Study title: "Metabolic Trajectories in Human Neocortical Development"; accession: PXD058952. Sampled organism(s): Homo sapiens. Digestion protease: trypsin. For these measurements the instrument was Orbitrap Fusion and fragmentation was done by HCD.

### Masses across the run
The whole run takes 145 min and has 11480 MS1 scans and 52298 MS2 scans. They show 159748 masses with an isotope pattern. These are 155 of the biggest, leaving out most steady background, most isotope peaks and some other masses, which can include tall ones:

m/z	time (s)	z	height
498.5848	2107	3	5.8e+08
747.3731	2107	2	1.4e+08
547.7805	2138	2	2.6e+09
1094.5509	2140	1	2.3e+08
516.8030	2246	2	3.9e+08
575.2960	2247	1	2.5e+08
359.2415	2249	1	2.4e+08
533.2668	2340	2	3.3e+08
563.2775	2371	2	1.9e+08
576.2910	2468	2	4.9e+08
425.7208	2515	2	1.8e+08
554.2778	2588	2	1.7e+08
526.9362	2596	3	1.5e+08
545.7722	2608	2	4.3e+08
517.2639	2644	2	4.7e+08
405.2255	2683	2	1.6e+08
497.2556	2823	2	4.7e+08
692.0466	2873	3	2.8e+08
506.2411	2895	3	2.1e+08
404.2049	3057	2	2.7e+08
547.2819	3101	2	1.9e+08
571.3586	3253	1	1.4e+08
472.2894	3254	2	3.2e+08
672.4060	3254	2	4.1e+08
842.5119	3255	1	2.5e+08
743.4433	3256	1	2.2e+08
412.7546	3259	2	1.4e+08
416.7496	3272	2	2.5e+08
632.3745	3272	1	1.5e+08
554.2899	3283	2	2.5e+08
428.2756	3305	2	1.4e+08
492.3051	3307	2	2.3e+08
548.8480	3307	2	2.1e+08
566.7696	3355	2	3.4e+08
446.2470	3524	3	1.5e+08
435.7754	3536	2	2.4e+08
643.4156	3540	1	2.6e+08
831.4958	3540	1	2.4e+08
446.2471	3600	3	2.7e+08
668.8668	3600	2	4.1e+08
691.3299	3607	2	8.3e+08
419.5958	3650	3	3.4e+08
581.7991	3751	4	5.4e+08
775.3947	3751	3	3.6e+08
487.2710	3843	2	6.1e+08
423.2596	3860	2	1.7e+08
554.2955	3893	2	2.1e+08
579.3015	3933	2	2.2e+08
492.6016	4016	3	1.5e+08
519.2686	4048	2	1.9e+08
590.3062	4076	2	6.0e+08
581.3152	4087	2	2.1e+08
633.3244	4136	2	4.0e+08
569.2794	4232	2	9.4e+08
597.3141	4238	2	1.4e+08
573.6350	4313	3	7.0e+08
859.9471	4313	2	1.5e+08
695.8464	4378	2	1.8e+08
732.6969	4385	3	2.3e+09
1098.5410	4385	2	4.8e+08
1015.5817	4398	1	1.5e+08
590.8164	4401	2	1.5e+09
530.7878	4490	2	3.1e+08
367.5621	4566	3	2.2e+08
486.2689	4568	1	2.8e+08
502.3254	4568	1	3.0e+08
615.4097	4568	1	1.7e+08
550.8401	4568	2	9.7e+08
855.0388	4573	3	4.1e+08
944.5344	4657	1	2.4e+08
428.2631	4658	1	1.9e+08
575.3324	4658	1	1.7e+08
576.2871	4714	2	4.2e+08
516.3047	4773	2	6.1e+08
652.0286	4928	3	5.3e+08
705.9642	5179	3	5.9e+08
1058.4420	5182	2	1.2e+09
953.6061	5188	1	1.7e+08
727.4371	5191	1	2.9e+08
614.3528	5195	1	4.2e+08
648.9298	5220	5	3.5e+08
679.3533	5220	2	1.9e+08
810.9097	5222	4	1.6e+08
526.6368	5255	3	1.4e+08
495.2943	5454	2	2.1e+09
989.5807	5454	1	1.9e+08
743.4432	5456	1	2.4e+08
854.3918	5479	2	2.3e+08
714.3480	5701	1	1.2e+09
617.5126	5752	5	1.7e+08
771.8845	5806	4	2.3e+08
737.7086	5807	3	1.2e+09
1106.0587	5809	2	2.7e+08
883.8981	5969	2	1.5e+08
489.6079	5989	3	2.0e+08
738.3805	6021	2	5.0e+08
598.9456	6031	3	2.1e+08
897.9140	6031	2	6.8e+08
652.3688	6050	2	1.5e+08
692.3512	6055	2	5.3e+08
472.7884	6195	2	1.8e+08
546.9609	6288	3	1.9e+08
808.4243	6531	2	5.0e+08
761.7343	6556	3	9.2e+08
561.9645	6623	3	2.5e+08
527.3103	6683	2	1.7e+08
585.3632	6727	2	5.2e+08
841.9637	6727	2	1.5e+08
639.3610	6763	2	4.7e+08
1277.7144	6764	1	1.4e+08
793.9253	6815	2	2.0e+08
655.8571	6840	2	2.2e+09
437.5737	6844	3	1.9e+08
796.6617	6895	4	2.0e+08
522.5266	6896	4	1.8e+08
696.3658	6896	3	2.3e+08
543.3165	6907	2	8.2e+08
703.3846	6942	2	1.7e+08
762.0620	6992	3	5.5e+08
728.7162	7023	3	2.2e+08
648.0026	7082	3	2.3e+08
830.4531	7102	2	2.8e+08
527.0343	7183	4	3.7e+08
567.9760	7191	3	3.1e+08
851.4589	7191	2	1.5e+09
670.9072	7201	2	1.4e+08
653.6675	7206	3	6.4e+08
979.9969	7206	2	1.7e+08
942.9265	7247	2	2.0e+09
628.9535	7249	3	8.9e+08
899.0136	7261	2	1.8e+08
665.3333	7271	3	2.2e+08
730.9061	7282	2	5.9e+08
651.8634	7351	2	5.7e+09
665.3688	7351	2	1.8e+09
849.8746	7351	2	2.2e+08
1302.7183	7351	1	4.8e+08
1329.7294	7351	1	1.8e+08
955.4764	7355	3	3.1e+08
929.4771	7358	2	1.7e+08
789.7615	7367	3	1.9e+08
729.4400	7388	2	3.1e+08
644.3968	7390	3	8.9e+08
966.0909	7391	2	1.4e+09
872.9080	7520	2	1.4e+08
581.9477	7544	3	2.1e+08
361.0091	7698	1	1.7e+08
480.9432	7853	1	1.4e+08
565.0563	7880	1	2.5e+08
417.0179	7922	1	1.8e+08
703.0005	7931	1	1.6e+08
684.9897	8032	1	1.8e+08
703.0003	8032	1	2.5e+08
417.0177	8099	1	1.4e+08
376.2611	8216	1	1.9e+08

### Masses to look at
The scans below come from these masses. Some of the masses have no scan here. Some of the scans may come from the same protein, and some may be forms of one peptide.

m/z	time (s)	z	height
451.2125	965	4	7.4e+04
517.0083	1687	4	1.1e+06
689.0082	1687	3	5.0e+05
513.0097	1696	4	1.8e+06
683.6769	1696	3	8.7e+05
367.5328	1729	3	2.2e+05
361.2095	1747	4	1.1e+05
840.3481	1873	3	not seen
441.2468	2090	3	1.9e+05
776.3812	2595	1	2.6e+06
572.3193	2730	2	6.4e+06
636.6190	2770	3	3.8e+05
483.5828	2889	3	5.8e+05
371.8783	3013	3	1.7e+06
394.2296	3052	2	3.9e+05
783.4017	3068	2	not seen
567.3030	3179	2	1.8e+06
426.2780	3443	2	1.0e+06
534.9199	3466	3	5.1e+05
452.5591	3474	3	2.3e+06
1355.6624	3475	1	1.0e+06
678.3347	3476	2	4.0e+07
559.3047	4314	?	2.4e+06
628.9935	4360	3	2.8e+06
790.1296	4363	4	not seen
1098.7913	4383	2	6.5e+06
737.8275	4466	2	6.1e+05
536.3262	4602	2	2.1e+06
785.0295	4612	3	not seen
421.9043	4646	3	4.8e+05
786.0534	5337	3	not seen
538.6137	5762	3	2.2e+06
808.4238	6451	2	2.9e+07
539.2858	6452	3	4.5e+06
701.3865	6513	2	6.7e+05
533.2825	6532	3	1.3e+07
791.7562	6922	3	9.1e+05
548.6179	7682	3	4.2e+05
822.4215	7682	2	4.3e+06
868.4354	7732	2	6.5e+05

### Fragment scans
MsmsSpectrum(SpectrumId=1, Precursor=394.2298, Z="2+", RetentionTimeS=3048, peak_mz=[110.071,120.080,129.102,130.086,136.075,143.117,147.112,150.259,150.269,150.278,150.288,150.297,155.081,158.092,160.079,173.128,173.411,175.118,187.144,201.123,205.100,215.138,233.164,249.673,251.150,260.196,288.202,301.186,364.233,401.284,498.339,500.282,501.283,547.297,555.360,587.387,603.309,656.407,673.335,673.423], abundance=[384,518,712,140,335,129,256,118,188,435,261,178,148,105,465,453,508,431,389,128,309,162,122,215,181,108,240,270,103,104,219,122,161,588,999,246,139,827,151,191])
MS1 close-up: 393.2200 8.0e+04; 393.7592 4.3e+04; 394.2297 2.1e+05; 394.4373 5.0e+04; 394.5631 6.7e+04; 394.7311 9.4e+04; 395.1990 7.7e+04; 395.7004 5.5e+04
First choice: MTGPILR
Estimated probability: 99%
Alternative assignments: n/a
Peaks accounted for: 555.360 (y5), 656.407 (y6), 175.118 (y1), 205.100 (a2), 288.202 (y2), 498.339 (y4), 249.673 (y4^2), 158.092 (y1-NH3), 401.284 (y3)

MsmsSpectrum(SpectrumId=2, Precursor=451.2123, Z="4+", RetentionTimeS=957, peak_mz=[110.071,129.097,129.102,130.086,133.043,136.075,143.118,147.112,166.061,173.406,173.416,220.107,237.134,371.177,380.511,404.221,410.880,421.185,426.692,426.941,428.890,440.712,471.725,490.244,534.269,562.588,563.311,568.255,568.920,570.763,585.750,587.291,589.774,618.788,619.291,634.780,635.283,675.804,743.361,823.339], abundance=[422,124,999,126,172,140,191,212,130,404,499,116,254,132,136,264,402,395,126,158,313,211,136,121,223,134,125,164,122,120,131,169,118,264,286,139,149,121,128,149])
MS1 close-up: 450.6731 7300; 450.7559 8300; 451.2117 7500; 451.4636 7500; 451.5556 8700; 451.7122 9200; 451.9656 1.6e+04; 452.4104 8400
First choice: VHSQGPHHVC[Carbamidomethyl]ELC[Carbamidomethyl]NK
Estimated probability: 99%
Alternative assignments: n/a
Peaks accounted for: 129.102 (y1-H2O), 110.071 (imm(H)), 421.185 (y3), 237.134 (b2), 534.269 (y4), 147.112 (y1), 440.712 (b8^2), 133.043 (imm(C(cam))), 568.255 (y14^3), 823.339 (y6), 635.283 (b11^2 13C), 634.780 (b11^2), 380.511 (b10^3), 743.361 (b7), 130.086 (y1-NH3), 490.244 (b9^2), 675.804 (y11^2)

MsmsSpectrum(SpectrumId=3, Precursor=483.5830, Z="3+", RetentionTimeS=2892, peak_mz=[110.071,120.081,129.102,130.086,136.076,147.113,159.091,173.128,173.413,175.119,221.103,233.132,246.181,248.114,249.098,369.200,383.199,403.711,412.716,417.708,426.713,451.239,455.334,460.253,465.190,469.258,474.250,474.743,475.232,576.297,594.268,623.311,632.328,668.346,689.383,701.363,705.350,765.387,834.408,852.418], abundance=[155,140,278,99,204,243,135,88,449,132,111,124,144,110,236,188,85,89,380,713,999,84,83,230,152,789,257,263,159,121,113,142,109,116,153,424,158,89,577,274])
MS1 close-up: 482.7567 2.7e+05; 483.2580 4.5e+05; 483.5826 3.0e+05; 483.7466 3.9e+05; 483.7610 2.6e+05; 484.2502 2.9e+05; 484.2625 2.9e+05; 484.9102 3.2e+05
First choice: WHGEHLLTNDVK
Estimated probability: 90%
Alternative assignments: n/a
Peaks accounted for: 129.102 (y1-H2O), 147.113 (y1), 110.071 (imm(H)), 689.383 (y6), 246.181 (y2), 623.311 (y11-NH3^2), 159.091 (imm(W)), 576.297 (y5), 130.086 (y1-NH3)

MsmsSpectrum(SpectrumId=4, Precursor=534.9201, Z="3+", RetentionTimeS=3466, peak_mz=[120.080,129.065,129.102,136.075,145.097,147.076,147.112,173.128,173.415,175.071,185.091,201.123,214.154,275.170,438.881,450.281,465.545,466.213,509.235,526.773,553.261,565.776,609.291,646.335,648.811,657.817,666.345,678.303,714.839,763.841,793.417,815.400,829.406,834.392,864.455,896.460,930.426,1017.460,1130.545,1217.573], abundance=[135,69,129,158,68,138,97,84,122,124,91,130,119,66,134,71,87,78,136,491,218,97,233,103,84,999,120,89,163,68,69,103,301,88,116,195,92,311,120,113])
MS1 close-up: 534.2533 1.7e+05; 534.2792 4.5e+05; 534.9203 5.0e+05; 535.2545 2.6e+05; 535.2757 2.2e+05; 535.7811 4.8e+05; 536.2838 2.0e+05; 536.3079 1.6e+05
First choice: SSNPSISDDSYFRK
Estimated probability: 99%
Alternative assignments: n/a
Peaks accounted for: 657.817 (y11^2), 1017.460 (y8), 609.291 (y10^2), 714.839 (y12^2), 136.075 (imm(Y)), 147.076 (a2), 509.235 (y8^2), 120.080 (imm(F)), 438.881 (y11^3), 201.123 (SI internal), 129.102 (y1-H2O), 175.071 (b2), 1130.545 (y9), 1217.573 (y10), 815.400 (y6), 565.776 (y9^2), 147.112 (y1), 930.426 (y7), 185.091 (PS internal), 648.811 (y11-H2O^2), 173.128 (SI-CO internal), 450.281 (y3)

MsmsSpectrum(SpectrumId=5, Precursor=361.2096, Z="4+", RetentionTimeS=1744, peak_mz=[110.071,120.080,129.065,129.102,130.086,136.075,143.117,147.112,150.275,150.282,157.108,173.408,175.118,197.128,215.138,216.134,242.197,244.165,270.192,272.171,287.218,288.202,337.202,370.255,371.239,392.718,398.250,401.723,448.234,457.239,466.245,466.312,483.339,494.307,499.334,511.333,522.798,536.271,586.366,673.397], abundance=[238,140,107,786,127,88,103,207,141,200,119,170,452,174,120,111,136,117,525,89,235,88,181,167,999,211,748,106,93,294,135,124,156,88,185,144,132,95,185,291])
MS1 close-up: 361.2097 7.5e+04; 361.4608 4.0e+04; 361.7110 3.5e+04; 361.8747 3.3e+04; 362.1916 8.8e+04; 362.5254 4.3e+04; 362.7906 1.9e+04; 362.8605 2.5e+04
First choice: RLQIEESSKPVR
Estimated probability: 99%
Alternative assignments: n/a
Peaks accounted for: 371.239 (y3), 398.250 (b3), 270.192 (b2), 175.118 (y1), 457.239 (y8-H2O^2), 673.397 (y6), 392.718 (y7-H2O^2), 586.366 (y5), 499.334 (y4), 337.202 (y6^2), 197.128 (PV internal), 370.255 (a3), 483.339 (a4), 511.333 (b4), 242.197 (a2), 466.245 (y8^2), 157.108 (y1-H2O), 216.134 (SK internal), 401.723 (y7^2), 494.307 (b4-NH3)

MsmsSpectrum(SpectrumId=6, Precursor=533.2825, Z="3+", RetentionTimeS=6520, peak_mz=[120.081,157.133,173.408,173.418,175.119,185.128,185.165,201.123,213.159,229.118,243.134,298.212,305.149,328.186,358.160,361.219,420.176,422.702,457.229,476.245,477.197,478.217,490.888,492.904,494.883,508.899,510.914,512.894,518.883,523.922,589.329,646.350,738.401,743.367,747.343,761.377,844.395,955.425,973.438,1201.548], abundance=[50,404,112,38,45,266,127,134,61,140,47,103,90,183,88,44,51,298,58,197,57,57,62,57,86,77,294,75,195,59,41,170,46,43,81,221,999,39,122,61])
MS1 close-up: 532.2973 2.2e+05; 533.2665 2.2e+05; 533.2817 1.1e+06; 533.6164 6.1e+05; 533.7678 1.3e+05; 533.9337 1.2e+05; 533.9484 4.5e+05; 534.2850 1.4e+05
First choice: AILVDLEPGT[Dehydrated]MDSVR
Estimated probability: 85%
Alternative assignments: n/a
Peaks accounted for: 844.395 (y8), 157.133 (a2), 422.702 (y8^2), 185.128 (b2), 476.245 (y4), 328.186 (LVD internal), 229.118 (DL internal), 201.123 (DL-CO internal), 185.165 (LV-CO internal), 973.438 (y9), 298.212 (b3), 358.160 (DLE internal), 747.343 (y7), 213.159 (LV internal), 1201.548 (y11), 457.229 (VDLE internal), 478.217 (y9-H2O^2), 243.134 (LE internal), 175.119 (y1), 361.219 (y3), 955.425 (y9-H2O)

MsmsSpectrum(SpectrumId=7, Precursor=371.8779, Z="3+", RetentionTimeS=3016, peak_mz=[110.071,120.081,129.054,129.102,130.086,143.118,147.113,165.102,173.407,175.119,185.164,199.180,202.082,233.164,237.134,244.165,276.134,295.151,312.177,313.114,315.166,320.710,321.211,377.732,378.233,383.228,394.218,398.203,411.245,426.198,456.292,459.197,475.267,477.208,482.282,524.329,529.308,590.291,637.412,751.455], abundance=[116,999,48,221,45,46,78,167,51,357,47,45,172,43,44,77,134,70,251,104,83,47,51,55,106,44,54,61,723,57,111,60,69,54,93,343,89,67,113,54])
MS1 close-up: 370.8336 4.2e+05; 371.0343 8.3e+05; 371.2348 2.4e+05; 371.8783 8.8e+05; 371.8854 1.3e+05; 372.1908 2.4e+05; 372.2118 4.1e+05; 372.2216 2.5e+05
First choice: FQSNLIVHR
Estimated probability: 99%
Alternative assignments: n/a
Peaks accounted for: 120.081 (imm(F)), 411.245 (y3), 175.119 (y1), 524.329 (y4), 312.177 (y2), 202.082 (SN internal), 276.134 (b2), 110.071 (imm(H)), 637.412 (y5), 315.166 (SNL internal), 295.151 (y2-NH3), 475.267 (y8-NH3^2), 590.291 (b5), 459.197 (b4-H2O), 477.208 (b4), 751.455 (y6), 394.218 (y3-NH3), 237.134 (VH internal)

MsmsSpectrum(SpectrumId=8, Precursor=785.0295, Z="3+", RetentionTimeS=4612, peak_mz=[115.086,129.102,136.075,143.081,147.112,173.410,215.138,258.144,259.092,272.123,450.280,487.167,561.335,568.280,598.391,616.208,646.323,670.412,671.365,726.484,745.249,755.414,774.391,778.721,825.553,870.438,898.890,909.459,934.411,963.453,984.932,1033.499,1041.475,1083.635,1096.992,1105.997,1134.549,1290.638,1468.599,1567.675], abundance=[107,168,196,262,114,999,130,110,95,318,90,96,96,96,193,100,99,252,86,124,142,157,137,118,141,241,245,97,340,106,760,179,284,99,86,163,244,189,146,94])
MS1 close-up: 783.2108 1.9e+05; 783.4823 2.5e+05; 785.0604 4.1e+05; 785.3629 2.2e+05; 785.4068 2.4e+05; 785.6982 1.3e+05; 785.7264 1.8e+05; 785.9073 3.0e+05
First choice: AAELTATQVEEEEEEEDFRK
Estimated probability: 90%
Alternative assignments: n/a
Peaks accounted for: 984.932 (y16^2), 934.411 (y15^2), 272.123 (b3), 1041.475 (y17^2), 143.081 (b2), 898.890 (y14^2), 129.102 (y1-H2O), 1105.997 (y18^2), 1468.599 (y11), 147.112 (y1), 115.086 (a2), 1567.675 (y12), 450.280 (y3), 1096.992 (y18-H2O^2)

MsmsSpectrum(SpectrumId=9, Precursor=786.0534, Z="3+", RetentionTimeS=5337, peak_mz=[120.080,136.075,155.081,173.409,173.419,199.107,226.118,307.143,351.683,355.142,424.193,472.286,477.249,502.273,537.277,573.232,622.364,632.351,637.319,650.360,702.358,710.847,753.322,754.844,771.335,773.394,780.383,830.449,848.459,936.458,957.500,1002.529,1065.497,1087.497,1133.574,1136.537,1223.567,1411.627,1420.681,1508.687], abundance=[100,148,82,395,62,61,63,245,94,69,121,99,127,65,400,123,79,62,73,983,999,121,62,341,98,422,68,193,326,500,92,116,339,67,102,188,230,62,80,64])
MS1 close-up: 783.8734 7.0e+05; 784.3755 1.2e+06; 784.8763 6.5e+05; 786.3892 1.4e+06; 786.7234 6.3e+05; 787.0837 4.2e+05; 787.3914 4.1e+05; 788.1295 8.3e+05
First choice: SAHGALIPTPGMSAEYAPQGIC[Carbamidomethyl]K
Estimated probability: 99%
Alternative assignments: n/a
Peaks accounted for: 702.358 (y6), 650.360 (b7), 936.458 (y8), 773.394 (y7), 537.277 (b6), 754.844 (y14^2), 1065.497 (y9), 848.459 (b9), 307.143 (y2), 1223.567 (y11), 830.449 (b9-H2O), 1136.537 (y10), 136.075 (imm(Y)), 477.249 (y4), 573.232 (PGMSAE internal), 710.847 (b15^2), 424.193 (b5), 1002.529 (b11), 1133.574 (b12), 351.683 (y6^2), 155.081 (PG internal), 1420.681 (b15), 622.364 (a7), 637.319 (b14-H2O^2), 1508.687 (y14), 226.118 (PQ internal), 1411.627 (y13), 632.351 (b7-H2O), 199.107 (PT internal)

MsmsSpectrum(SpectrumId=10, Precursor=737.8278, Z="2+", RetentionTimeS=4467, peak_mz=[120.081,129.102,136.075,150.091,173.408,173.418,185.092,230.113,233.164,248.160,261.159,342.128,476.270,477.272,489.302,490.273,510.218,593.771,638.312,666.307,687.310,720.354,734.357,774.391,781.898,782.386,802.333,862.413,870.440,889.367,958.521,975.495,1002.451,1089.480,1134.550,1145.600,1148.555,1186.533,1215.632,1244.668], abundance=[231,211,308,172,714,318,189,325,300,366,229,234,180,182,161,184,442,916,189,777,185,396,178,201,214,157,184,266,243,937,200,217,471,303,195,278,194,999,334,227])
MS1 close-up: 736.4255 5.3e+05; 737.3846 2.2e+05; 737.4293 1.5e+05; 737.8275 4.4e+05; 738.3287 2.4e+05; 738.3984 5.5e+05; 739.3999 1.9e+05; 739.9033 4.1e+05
Relative to scan 4, this peptide measures about 128.10 Da lighter. Shifted by that mass: that scan's y6 to 687.310 (y5 here), y7 to 802.333 (y6 here), y8 to 889.367 (y7 here), y9 to 1002.451 (y8 here), y10 to 1089.480 (y9 here).
First choice: SSNPSISDDSYFR
Estimated probability: 99%
Alternative assignments: n/a
Peaks accounted for: 1186.533 (y10), 889.367 (y7), 593.771 (y10^2), 1002.451 (y8), 136.075 (imm(Y)), 1089.480 (y9), 120.081 (imm(F)), 687.310 (y5), 802.333 (y6)
Likely co-fragmented peptide: TQVGLIQYANNPR [z=2] - 230.113 (b2), 734.357 (y6), 862.413 (y7), 975.495 (y8), 1145.600 (y10), 1244.668 (y11)

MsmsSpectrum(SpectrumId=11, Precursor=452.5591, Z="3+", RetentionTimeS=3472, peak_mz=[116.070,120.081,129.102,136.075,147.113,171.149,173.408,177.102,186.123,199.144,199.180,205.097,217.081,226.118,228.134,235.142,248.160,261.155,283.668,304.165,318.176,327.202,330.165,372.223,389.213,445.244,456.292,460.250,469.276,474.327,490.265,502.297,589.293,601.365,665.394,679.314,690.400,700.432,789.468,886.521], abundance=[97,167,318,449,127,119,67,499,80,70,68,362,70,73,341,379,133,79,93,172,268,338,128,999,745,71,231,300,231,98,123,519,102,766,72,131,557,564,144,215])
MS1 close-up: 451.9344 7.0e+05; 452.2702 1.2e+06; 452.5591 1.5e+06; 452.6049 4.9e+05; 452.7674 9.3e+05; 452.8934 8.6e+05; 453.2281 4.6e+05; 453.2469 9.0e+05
First choice: INVYYNEAAGNK
Estimated probability: 99%
Alternative assignments: n/a
Peaks accounted for: 389.213 (y4), 136.075 (imm(Y)), 228.134 (b2), 327.202 (b3), 129.102 (y1-H2O), 460.250 (y5), 318.176 (y3), 147.113 (y1), 490.265 (b4), 589.293 (y6), 261.155 (y2)

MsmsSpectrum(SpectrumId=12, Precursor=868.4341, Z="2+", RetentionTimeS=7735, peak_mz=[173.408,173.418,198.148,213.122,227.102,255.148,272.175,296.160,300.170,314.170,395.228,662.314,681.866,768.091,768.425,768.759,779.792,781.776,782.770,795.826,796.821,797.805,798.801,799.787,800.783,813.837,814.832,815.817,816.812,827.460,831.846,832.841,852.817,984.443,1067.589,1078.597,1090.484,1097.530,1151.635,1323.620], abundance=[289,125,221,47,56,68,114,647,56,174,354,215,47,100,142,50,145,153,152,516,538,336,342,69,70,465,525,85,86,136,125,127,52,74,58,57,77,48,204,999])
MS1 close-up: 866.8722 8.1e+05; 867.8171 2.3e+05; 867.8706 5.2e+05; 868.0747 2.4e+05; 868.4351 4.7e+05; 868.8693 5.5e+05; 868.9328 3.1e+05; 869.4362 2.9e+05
First choice: [Formyl]-ALTVPELTQQMFDSK
Estimated probability: 40%
Alternative assignments: n/a
Peaks accounted for: 1323.620 (y11), 296.160 (b3-H2O), 395.228 (b4-H2O), 662.314 (y11^2), 314.170 (b3), 984.443 (y8), 1097.530 (y9), 213.122 (b2)

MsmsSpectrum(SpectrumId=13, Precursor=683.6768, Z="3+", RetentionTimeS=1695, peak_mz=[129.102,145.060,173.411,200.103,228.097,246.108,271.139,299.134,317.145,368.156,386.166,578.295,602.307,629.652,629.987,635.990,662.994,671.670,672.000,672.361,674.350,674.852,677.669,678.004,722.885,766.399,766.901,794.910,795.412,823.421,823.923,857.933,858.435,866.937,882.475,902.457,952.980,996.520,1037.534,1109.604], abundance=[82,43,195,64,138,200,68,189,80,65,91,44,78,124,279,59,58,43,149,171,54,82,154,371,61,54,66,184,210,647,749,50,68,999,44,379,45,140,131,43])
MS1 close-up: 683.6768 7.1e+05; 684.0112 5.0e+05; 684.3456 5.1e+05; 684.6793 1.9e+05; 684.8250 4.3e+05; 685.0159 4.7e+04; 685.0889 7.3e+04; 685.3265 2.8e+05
First choice: SGTASGGSTPHLGGPGPGRPSSK
Estimated probability: 99%
Alternative assignments: n/a
Peaks accounted for: 866.937 (y19^2), 823.923 (y18^2 13C), 823.421 (y18^2), 902.457 (y20^2), 678.004 (p-NH3^3), 795.412 (y17^2 13C), 246.108 (b3), 299.134 (b4-H2O), 794.910 (y17^2), 672.361 (y14^2), 677.669 (p-H2O^3), 996.520 (y11), 228.097 (b3-H2O), 386.166 (b5-H2O), 129.102 (y1-H2O), 317.145 (b4), 858.435 (y19-H2O^2 13C), 766.901 (y16^2 13C), 722.885 (y15^2), 766.399 (y16^2), 857.933 (y19-H2O^2), 952.980 (y21^2), 882.475 (y9), 145.060 (b2), 1109.604 (y12)

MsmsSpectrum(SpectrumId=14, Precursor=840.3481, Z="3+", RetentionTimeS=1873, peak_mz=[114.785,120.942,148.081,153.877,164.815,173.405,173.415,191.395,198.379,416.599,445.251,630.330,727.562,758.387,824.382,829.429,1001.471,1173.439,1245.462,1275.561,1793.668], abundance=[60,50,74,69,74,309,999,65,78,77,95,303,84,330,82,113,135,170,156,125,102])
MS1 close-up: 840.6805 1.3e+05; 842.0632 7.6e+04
First choice: RAAGGGDAGDDDDAGGC[Carbamidomethyl]GDAGAGGAVNGR
Estimated probability: 90%
Alternative assignments: n/a
Peaks accounted for: 758.387 (y9), 630.330 (y7), 1173.439 (b13), 1001.471 (y12), 1275.561 (y15), 829.429 (y10), 445.251 (y4)

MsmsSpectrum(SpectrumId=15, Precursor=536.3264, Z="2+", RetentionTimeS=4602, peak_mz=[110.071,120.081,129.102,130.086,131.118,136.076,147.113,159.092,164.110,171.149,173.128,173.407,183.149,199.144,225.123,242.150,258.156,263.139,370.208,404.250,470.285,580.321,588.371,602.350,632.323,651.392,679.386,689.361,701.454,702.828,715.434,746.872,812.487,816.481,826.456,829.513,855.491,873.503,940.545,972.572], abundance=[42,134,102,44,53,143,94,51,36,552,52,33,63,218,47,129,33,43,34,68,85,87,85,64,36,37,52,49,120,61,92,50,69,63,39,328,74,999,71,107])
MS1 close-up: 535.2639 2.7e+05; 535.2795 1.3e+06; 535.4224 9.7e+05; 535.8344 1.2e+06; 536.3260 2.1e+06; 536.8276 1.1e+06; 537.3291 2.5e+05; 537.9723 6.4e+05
First choice: VVGTIDQLVK
Estimated probability: 99%
Alternative assignments: n/a
Peaks accounted for: 873.503 (y8), 171.149 (a2), 199.144 (b2), 242.150 (QL internal), 972.572 (y9), 129.102 (y1-H2O), 147.113 (y1), 715.434 (y6), 855.491 (y8-H2O), 602.350 (y5), 816.481 (y7), 130.086 (y1-NH3)

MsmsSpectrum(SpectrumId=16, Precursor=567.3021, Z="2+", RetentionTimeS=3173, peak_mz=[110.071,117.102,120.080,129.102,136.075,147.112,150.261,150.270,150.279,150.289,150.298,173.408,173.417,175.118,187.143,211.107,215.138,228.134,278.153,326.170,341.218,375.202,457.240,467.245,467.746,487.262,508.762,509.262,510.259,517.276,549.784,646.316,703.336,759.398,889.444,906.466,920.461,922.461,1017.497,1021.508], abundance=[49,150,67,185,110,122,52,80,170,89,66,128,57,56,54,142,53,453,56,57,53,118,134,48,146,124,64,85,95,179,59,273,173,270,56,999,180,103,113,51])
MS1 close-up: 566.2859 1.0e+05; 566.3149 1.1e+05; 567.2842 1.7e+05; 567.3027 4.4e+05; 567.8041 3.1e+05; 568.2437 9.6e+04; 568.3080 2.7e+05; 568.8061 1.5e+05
First choice: VQFLEQQNK
Estimated probability: 99%
Alternative assignments: n/a
Peaks accounted for: 906.466 (y7), 228.134 (b2), 646.316 (y5), 759.398 (y6), 129.102 (y1-H2O), 517.276 (y4), 211.107 (b2-NH3), 147.112 (y1), 375.202 (b3), 1017.497 (y8-NH3), 120.080 (imm(F)), 508.762 (y8-H2O^2), 889.444 (y7-NH3)

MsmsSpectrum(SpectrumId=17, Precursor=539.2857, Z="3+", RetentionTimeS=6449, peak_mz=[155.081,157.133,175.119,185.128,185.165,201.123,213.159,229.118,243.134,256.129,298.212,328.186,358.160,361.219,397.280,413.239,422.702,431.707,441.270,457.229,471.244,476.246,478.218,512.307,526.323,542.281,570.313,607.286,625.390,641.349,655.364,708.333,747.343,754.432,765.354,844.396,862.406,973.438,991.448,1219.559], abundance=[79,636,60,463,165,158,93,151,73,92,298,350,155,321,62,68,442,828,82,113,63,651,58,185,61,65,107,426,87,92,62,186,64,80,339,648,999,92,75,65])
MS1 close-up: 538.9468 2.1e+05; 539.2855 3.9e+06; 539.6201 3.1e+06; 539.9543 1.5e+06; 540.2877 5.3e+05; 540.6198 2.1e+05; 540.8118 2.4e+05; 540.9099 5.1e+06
Against scan 6, this peptide measures about 18.01 Da heavier. The peaks in common include scan 6's b2, b3, y1, y3 and y4. Moved by the same mass, divided by the ion's charge: scan 6's y7 to 765.354, y8 to 862.406, y8^2 to 431.707, y9 to 991.448, y11 to 1219.559.
First choice: AILVDLEPGTMDSVR
Estimated probability: 99%
Alternative assignments: n/a
Peaks accounted for: 862.406 (y8), 431.707 (y8^2), 476.246 (y4), 844.396 (y8-H2O), 157.133 (a2), 185.128 (b2), 422.702 (y8-H2O^2), 607.286 (y5), 328.186 (LVD internal), 765.354 (y7), 361.219 (y3), 298.212 (b3), 708.333 (y6), 512.307 (b5), 185.165 (LV-CO internal), 201.123 (DL-CO internal), 358.160 (DLE internal), 229.118 (DL internal), 457.229 (VDLE internal), 213.159 (LV internal), 973.438 (y9-H2O), 256.129 (PGT internal), 625.390 (b6), 441.270 (ILVD internal), 754.432 (b7), 155.081 (PG internal), 991.448 (y9), 243.134 (LE internal), 1219.559 (y11), 747.343 (y7-H2O), 397.280 (b4), 175.119 (y1)

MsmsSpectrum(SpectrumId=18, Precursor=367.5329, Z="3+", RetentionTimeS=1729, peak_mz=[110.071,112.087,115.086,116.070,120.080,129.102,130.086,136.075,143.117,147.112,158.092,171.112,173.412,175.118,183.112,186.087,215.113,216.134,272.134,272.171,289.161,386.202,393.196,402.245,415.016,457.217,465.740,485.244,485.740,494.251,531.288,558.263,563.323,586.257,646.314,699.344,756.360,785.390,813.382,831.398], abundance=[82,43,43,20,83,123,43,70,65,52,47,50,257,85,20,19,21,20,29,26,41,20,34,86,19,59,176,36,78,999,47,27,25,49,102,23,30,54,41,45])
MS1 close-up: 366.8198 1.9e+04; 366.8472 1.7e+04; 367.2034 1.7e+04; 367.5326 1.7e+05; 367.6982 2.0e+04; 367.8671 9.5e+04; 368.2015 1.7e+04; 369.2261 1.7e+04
First choice: LGGARDELGGR
Estimated probability: 99%
Alternative assignments: n/a
Peaks accounted for: 494.251 (y10^2), 465.740 (y9^2), 646.314 (y6), 402.245 (y4), 175.118 (y1), 485.740 (y10-NH3^2), 143.117 (a2), 785.390 (y7-NH3), 171.112 (b2), 531.288 (y5), 158.092 (y1-NH3), 112.087 (imm(R-NH3)), 289.161 (y3), 485.244 (y10-H2O^2), 393.196 (y7-NH3^2), 272.134 (y3-NH3), 699.344 (b7), 215.113 (y2-NH3), 186.087 (GGA internal)

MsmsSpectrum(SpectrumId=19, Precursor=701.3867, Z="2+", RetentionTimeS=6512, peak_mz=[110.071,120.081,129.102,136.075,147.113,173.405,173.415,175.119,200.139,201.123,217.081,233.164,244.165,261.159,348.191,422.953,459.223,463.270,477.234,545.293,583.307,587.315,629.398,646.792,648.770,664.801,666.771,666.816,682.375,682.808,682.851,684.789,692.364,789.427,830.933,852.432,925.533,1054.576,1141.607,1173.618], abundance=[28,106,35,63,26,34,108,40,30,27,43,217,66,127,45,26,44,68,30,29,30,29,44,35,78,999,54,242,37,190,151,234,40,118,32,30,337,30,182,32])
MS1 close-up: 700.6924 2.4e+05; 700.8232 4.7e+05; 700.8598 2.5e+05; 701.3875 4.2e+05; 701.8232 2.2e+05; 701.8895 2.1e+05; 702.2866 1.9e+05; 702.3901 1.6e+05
First choice: LFSEPGLLSDVPK
Estimated probability: 99%
Alternative assignments: n/a
Peaks accounted for: 925.533 (y9), 233.164 (a2), 1141.607 (y11), 261.159 (b2), 120.081 (imm(F)), 463.270 (y9^2), 244.165 (y2), 348.191 (b3), 459.223 (b4-H2O), 129.102 (y1-H2O), 1054.576 (y10), 477.234 (b4), 583.307 (PGLLSD internal), 545.293 (y5), 147.113 (y1)

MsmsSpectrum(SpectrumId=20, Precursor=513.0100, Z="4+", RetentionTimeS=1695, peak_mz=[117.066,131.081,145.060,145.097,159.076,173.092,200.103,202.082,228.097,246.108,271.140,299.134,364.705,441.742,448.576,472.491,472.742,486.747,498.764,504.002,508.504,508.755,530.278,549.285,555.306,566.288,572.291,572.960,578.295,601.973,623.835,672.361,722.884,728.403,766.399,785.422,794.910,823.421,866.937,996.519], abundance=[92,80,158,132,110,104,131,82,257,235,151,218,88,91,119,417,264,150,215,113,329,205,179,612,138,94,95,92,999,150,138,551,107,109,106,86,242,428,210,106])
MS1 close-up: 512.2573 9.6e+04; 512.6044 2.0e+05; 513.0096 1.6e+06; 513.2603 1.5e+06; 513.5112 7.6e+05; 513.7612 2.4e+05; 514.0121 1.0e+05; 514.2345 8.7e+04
Same neutral mass as scan 13, at another charge and at about the same time. Shared peaks include that scan's b3, y11, y14^2, y15^2, y16^2, y17^2, y18^2 and y19^2.
First choice: SGTASGGSTPHLGGPGPGRPSSK
Estimated probability: 99%
Alternative assignments: n/a
Peaks accounted for: 578.295 (y19^3), 549.285 (y18^3), 672.361 (y14^2), 823.421 (y18^2), 508.504 (p-H2O^4), 228.097 (b3-H2O), 794.910 (y17^2), 246.108 (b3), 299.134 (b4-H2O), 498.764 (y11^2), 866.937 (y19^2), 508.755 (p-NH3^4), 530.278 (y17^3), 145.060 (b2), 601.973 (y20^3), 623.835 (y13^2), 555.306 (y12^2), 145.097 (TA-CO internal), 448.576 (y14^3), 159.076 (GT internal), 728.403 (y7), 722.884 (y15^2), 996.519 (y11), 766.399 (y16^2), 173.092 (TA internal), 117.066 (a2), 441.742 (y9^2), 364.705 (y7^2), 785.422 (y8), 202.082 (SGG internal), 131.081 (GT-CO internal)

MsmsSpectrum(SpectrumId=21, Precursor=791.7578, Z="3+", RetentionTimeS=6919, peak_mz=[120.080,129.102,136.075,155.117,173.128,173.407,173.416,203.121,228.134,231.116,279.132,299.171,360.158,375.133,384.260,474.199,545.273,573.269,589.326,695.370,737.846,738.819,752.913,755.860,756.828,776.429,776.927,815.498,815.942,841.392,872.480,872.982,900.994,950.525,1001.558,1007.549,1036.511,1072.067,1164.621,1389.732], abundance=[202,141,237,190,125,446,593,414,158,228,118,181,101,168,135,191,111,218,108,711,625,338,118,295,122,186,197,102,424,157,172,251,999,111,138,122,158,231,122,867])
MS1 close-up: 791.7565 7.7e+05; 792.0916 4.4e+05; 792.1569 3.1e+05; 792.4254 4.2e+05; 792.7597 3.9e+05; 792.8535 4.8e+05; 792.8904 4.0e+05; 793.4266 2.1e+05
First choice: VMENVGLGALPQYGELLADKQK
Estimated probability: 99%
Alternative assignments: n/a
Peaks accounted for: 900.994 (y17^2), 1389.732 (y12), 695.370 (y12^2), 815.942 (y15^2), 203.121 (a2), 872.982 (y16^2 13C), 136.075 (imm(Y)), 1072.067 (y20^2), 231.116 (b2), 573.269 (b5), 474.199 (b4), 299.171 (GLGA internal), 872.480 (y16^2), 375.133 (MEN internal), 228.134 (GLG internal), 129.102 (y1-H2O), 1001.558 (y9), 1164.621 (y10), 1007.549 (y19^2), 545.273 (a5), 950.525 (y18^2), 589.326 (y5), 815.498 (y7), 360.158 (b3)

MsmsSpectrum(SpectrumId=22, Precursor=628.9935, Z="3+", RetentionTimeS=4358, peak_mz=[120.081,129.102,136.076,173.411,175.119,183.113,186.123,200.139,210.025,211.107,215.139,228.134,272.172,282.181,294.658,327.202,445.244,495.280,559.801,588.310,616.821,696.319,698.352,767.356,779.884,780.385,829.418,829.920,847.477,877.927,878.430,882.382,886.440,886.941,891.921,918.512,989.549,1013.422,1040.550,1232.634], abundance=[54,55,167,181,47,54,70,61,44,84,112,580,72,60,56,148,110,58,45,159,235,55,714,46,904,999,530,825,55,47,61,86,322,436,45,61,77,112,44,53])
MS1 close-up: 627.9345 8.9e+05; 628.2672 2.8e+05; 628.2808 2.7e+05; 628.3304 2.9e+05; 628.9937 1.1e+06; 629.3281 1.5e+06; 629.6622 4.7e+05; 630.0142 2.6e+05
Against scan 11, this peptide measures about 529.30 Da heavier. The peaks in common include that scan's b2 and b3. Shifted by that mass: that scan's y3 to 847.477 (y7 here), y4 to 918.512 (y8 here), y5 to 989.549 (y9 here).
First choice: INVYYNEAAGNK[Methyl]YVPR
Estimated probability: 85%
Alternative assignments: n/a
Peaks accounted for: 780.385 (y13^2 13C), 779.884 (y13^2), 829.920 (y14^2 13C), 698.352 (y12^2), 228.134 (b2), 829.418 (y14^2), 886.941 (y15^2 13C), 886.440 (y15^2), 616.821 (y11^2), 136.076 (imm(Y)), 327.202 (b3), 211.107 (b2-NH3), 989.549 (y9), 272.172 (y2), 186.123 (y3^2), 878.430 (y15-NH3^2 13C), 200.139 (a2), 918.512 (y8), 495.280 (y9^2), 847.477 (y7), 1232.634 (y11), 877.927 (y15-NH3^2), 175.119 (y1), 559.801 (y10^2)

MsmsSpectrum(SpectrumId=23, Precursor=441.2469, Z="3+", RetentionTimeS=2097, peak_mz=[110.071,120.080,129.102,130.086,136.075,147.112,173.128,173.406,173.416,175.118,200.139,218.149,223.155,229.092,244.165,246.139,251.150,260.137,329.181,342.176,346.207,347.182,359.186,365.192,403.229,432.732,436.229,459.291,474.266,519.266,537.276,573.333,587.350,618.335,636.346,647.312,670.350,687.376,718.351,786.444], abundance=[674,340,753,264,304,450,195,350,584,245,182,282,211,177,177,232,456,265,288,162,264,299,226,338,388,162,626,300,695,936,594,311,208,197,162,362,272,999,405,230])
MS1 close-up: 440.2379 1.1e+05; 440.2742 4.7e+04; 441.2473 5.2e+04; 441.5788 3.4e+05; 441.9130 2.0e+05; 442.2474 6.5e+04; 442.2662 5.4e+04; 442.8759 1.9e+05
First choice: QVLHGEALAGQAK
Estimated probability: 95%
Alternative assignments: n/a
Peaks accounted for: 129.102 (y1-H2O), 474.266 (y5), 110.071 (imm(H)), 147.112 (y1), 718.351 (b7-NH3), 403.229 (y4), 647.312 (b6-NH3), 329.181 (y3-NH3), 218.149 (y2), 130.086 (y1-NH3), 346.207 (y3), 359.186 (b7-H2O^2), 587.350 (y6), 200.139 (a2)
Likely co-fragmented peptide: HLNATVNNLQAK [z=3] - 251.150 (b2), 365.192 (b3), 436.229 (b4), 459.291 (y4), 537.276 (b5), 573.333 (y5), 636.346 (b6), 687.376 (y6), 786.444 (y7)

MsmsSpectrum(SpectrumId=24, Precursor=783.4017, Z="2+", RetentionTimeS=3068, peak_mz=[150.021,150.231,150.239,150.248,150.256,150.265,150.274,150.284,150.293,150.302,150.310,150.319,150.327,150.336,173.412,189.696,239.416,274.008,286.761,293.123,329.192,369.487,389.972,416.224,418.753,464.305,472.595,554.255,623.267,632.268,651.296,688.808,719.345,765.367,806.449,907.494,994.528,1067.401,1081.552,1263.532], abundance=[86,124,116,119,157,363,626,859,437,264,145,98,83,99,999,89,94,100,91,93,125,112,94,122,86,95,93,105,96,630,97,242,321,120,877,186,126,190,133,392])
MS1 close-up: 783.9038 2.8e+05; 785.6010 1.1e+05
First choice: ELAGNSSTPPPVSPGR
Estimated probability: 90%
Alternative assignments: n/a
Peaks accounted for: 806.449 (y8), 907.494 (y9), 1081.552 (y11), 994.528 (y10), 329.192 (y3), 416.224 (y4), 554.255 (b6-H2O)

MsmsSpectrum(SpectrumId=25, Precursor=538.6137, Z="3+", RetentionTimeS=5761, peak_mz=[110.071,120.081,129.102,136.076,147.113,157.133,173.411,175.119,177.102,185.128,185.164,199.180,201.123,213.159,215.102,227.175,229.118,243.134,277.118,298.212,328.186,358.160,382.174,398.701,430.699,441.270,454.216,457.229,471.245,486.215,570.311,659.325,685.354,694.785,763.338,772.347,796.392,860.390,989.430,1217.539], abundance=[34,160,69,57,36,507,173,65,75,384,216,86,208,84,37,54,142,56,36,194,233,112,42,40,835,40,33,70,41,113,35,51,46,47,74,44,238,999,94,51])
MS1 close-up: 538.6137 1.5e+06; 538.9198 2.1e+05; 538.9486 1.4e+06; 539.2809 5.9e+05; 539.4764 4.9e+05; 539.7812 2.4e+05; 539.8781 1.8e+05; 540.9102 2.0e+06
First choice: AILVDLEPGT[Dehydrated]M[Oxidation]DSVR
Estimated probability: 40%
Alternative assignments: AILVDLEPGTM[Oxidation]DS[Dehydrated]VR (confidence 25%); AILVDLEPGTM[Oxidation]D[Dehydrated]SVR (confidence 25%)
The peaks do not settle the modification site.
Peaks accounted for (best match): 860.390 (y8), 430.699 (y8^2), 157.133 (a2), 185.128 (b2), 796.392 (y8-CH4SO), 328.186 (LVD internal), 185.164 (LV-CO internal), 201.123 (DL-CO internal), 298.212 (b3), 229.118 (DL internal), 486.215 (y9-H2O^2), 358.160 (DLE internal), 989.430 (y9), 199.180 (IL-CO internal), 213.159 (LV internal), 763.338 (y7), 457.229 (VDLE internal), 175.119 (y1), 243.134 (LE internal), 227.175 (IL internal), 1217.539 (y11), 382.174 (y7^2), 441.270 (ILVD internal), 398.701 (y8-CH4SO^2), 215.102 (VD internal)

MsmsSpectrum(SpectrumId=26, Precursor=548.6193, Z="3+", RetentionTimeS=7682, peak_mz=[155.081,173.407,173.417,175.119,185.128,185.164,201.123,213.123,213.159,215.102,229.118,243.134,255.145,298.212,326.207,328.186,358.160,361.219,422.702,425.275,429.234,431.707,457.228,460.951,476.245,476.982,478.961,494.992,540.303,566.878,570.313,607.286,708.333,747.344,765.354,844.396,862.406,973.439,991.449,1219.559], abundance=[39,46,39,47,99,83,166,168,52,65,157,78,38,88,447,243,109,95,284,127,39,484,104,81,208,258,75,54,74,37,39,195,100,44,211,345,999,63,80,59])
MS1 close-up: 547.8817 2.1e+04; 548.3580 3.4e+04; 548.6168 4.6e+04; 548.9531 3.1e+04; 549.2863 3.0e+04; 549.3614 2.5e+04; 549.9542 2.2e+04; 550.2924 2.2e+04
Against scan 17, this peptide measures about 28.00 Da heavier. Recurring here: that scan's y4, y5, y6, y7, y8, y8^2, y9 and y11. Shifted by that mass: that scan's b2 to 213.123, b3 to 326.207, b4 to 425.275, b5 to 540.303.
First choice: [Formyl]-AILVDLEPGTMDSVR
Estimated probability: 90%
Alternative assignments: n/a
Peaks accounted for: 862.406 (y8), 431.707 (y8^2), 326.207 (b3), 844.396 (y8-H2O), 422.702 (y8-H2O^2), 328.186 (LVD internal), 765.354 (y7), 476.245 (y4), 607.286 (y5), 213.123 (b2), 201.123 (DL-CO internal), 229.118 (DL internal), 425.275 (b4), 358.160 (DLE internal), 457.228 (VDLE internal), 708.333 (y6), 185.128 (a2), 361.219 (y3), 298.212 (a3), 185.164 (LV-CO internal), 991.449 (y9), 243.134 (LE internal), 540.303 (b5), 215.102 (VD internal), 973.439 (y9-H2O), 1219.559 (y11), 213.159 (LV internal), 175.119 (y1), 747.344 (y7-H2O), 155.081 (PG internal)

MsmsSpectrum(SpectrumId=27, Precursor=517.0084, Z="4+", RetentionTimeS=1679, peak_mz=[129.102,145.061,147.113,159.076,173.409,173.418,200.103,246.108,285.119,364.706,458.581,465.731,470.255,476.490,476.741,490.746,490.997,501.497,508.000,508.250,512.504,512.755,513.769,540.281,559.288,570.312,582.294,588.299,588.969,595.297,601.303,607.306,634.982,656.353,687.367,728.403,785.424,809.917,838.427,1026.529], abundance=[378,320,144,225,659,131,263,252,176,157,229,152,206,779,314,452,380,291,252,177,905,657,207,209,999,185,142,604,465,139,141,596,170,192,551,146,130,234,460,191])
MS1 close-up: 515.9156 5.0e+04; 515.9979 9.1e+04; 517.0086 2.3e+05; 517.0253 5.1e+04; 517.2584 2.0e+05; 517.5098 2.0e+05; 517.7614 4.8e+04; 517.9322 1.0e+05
First choice: SGTGSGGSTPHISGPGPGRPSSK
Estimated probability: 99%
Alternative assignments: n/a
Peaks accounted for: 559.288 (y18^3), 512.504 (p-H2O^4), 512.755 (p-NH3^4), 588.299 (y19^3), 607.306 (y20^3), 687.367 (y14^2), 838.427 (y18^2), 129.102 (y1-H2O), 145.061 (b2), 246.108 (b3), 809.917 (y17^2), 458.581 (y14^3), 159.076 (GT internal), 540.281 (y17^3), 513.769 (y11^2), 470.255 (y10^2), 1026.529 (y11), 570.312 (y12^2), 285.119 (b4-H2O), 364.706 (y7^2), 728.403 (y7), 147.113 (y1), 582.294 (PGRPSS internal), 785.424 (y8)

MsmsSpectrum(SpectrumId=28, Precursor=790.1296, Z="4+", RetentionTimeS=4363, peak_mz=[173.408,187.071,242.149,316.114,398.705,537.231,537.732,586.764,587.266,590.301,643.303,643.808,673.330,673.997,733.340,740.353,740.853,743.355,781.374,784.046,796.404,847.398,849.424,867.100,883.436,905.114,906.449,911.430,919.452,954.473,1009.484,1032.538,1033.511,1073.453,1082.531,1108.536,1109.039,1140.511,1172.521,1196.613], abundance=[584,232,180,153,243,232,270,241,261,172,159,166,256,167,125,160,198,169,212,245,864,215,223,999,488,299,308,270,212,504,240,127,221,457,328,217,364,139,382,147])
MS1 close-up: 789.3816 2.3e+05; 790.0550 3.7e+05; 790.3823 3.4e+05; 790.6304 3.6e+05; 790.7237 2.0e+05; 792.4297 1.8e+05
First choice: [Acetyl]-SGEENPASKPTPVQDVQGDGRWMSLHHR
Estimated probability: 90%
Alternative assignments: n/a
Peaks accounted for: 867.100 (y23^3), 1109.039 (y19^2 13C), 905.114 (y24^3), 911.430 (y15^2), 673.330 (y17^3), 1009.484 (y17^2), 187.071 (b2), 1108.536 (y19^2), 847.398 (y14^2), 740.853 (y12^2 13C), 590.301 (y9^2), 740.353 (y12^2), 316.114 (b3), 1140.511 (b11)

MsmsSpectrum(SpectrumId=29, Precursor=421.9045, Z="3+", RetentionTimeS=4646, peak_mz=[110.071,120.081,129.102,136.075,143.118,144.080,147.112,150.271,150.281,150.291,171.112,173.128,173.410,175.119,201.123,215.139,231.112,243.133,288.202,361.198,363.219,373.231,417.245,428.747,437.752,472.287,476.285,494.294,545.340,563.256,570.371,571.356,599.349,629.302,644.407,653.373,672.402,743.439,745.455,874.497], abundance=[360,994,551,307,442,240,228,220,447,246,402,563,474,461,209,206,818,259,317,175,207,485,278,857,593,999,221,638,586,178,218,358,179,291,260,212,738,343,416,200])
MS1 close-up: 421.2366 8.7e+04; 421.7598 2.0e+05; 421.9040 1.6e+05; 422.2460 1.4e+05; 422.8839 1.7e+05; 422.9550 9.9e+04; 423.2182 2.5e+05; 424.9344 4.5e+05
First choice: EFLETVKELR
Estimated probability: 99%
Alternative assignments: n/a
Peaks accounted for: 120.081 (imm(F)), 428.747 (y7-H2O^2), 494.294 (y8^2), 437.752 (y7^2), 545.340 (y4), 373.231 (y6^2), 175.119 (y1), 745.455 (y6), 288.202 (y2), 417.245 (y3), 644.407 (y5), 874.497 (y7)

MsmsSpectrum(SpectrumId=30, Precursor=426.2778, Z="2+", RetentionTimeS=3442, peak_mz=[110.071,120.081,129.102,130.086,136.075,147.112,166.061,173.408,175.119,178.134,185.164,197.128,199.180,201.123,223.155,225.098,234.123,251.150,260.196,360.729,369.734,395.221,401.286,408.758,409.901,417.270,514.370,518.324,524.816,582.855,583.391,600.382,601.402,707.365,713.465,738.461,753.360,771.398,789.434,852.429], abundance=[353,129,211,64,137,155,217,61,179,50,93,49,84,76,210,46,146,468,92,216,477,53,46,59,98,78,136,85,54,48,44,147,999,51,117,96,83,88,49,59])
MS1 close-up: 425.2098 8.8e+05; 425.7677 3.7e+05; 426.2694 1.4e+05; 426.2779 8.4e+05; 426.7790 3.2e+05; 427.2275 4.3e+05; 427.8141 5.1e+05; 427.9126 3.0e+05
First choice: LHSLLLR
Estimated probability: 95%
Alternative assignments: n/a
Peaks accounted for: 601.402 (y5), 369.734 (y6^2), 251.150 (b2), 110.071 (imm(H)), 360.729 (y6-H2O^2), 223.155 (a2), 175.119 (y1), 514.370 (y4), 738.461 (y6), 417.270 (p-H2O^2), 201.123 (SL internal), 225.098 (HS internal), 401.286 (y3), 583.391 (y5-H2O)

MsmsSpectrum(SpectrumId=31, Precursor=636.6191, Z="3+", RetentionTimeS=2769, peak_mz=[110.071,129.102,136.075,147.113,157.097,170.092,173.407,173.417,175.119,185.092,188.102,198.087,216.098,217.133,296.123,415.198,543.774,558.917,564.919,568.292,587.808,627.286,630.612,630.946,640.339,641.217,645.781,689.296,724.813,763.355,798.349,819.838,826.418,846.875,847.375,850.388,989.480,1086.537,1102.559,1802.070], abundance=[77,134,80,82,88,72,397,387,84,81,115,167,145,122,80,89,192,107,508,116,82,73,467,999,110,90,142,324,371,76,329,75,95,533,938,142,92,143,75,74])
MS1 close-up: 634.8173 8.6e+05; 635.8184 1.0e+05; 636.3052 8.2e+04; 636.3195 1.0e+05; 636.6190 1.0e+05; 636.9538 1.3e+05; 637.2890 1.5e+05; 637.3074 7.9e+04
First choice: QSPFASSSEHSSEN[Deamidated]GSLR
Estimated probability: 75%
Alternative assignments: n/a
Peaks accounted for: 630.946 (p-NH3^3), 847.375 (y16^2 13C), 846.875 (y16^2), 564.919 (y16^3), 630.612 (p-H2O^3), 724.813 (y14^2), 798.349 (y15^2), 689.296 (y13^2), 198.087 (b2-H2O), 216.098 (b2), 645.781 (y12^2), 850.388 (y8), 188.102 (a2), 157.097 (SP-CO internal), 175.119 (y1), 185.092 (SP internal), 296.123 (b3-NH3), 110.071 (imm(H)), 763.355 (y7)

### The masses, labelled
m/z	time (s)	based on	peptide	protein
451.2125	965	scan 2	VHSQGPHHVC[Carbamidomethyl]ELC[Carbamidomethyl]NK	MAZ
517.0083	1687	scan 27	SGTGSGGSTPHISGPGPGRPSSK	BCL11A
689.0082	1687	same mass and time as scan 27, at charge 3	SGTGSGGSTPHISGPGPGRPSSK	BCL11A
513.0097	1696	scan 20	SGTASGGSTPHLGGPGPGRPSSK	BCL11B
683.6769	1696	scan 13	SGTASGGSTPHLGGPGPGRPSSK	BCL11B
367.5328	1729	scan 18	LGGARDELGGR	CPSF1
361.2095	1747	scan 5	RLQIEESSKPVR	GTF2F2
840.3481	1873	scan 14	RAAGGGDAGDDDDAGGC[Carbamidomethyl]GDAGAGGAVNGR	BCL11B
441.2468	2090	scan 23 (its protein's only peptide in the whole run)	QVLHGEALAGQAK	MOCS3 (rests on one peptide)
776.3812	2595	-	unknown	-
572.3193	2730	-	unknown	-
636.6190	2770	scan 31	QSPFASSSEHSSEN[Deamidated]GSLR (uncertain)	BCL11A, if the peptide is right
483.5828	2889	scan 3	WHGEHLLTNDVK	BCL11B
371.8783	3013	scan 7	FQSNLIVHR	BCL11B
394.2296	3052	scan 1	MTGPILR	BCL11B
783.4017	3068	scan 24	ELAGNSSTPPPVSPGR	BCL11B
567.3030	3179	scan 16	VQFLEQQNK	KRT4 (or a close relative), a contaminant
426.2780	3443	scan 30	LHSLLLR	PAFAH1B3 (or a close relative)
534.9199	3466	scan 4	SSNPSISDDSYFRK	SUGP2
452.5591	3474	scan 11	INVYYNEAAGNK	TUBB2A
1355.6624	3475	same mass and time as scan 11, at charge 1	INVYYNEAAGNK	TUBB2A
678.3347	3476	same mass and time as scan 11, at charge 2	INVYYNEAAGNK	TUBB2A
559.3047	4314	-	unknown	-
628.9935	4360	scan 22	INVYYNEAAGNK[Methyl]YVPR	TUBB2A
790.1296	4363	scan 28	[Acetyl]-SGEENPASKPTPVQDVQGDGRWMSLHHR	PAFAH1B3
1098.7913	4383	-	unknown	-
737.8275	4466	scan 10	SSNPSISDDSYFR	SUGP2
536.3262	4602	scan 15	VVGTIDQLVK	SUGP2
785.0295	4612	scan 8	AAELTATQVEEEEEEEDFRK	WDHD1
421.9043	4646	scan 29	EFLETVKELR	MACROH2A2
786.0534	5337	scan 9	SAHGALIPTPGMSAEYAPQGIC[Carbamidomethyl]K	BCL11A
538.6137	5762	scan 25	AILVDLEPGT[Dehydrated]M[Oxidation]DSVR (site uncertain)	TUBB2A (or a close relative)
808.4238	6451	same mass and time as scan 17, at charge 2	AILVDLEPGTMDSVR	TUBB2A (or a close relative)
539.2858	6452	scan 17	AILVDLEPGTMDSVR	TUBB2A (or a close relative)
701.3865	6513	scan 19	LFSEPGLLSDVPK	NEUROD2
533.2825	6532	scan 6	AILVDLEPGT[Dehydrated]MDSVR	TUBB2A (or a close relative)
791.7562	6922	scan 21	VMENVGLGALPQYGELLADKQK	BCL11B
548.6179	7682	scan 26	[Formyl]-AILVDLEPGTMDSVR	TUBB2A (or a close relative)
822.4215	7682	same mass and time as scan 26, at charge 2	[Formyl]-AILVDLEPGTMDSVR	TUBB2A (or a close relative)
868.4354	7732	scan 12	[Formyl]-ALTVPELTQQMFDSK (only a guess)	TUBB2A (or a close relative), if the peptide is right

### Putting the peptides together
- Scans 1, 3, 7, 13, 14, 20, 21 and 24: 7 peptides of B-cell lymphoma/leukemia 11B (BCL11B, Q9C0K0). These scans cover residues 294-300, 369-384, 438-446, 598-619, 626-654, 768-790 and 876-887 of its 894 residues.
- Scans 4, 10 and 15: 3 peptides of SURP and G-patch domain-containing protein 2 (SUGP2, Q8IX01). These scans cover residues 92-105 and 586-595 of its 1082 residues.
- Scans 6, 11, 17, 22, 25 and 26: 3 peptides of Tubulin beta-2A chain (TUBB2A, Q13885). These scans cover residues 47-77 of its 445 residues. 1 of the peptides could also come from a close relative. Scan 12 may belong here too.
- Scans 9 and 27: 2 peptides of BCL11 transcription factor A (BCL11A, Q9H165). These scans cover residues 142-164 and 714-736 of its 835 residues. Scan 31 may belong here too.
- Scans 28 and 30: 2 peptides of Platelet-activating factor acetylhydrolase IB subunit alpha1 (PAFAH1B3, Q15102). These scans cover residues 2-29 and 208-214 of its 231 residues. 1 of the peptides could also come from a close relative.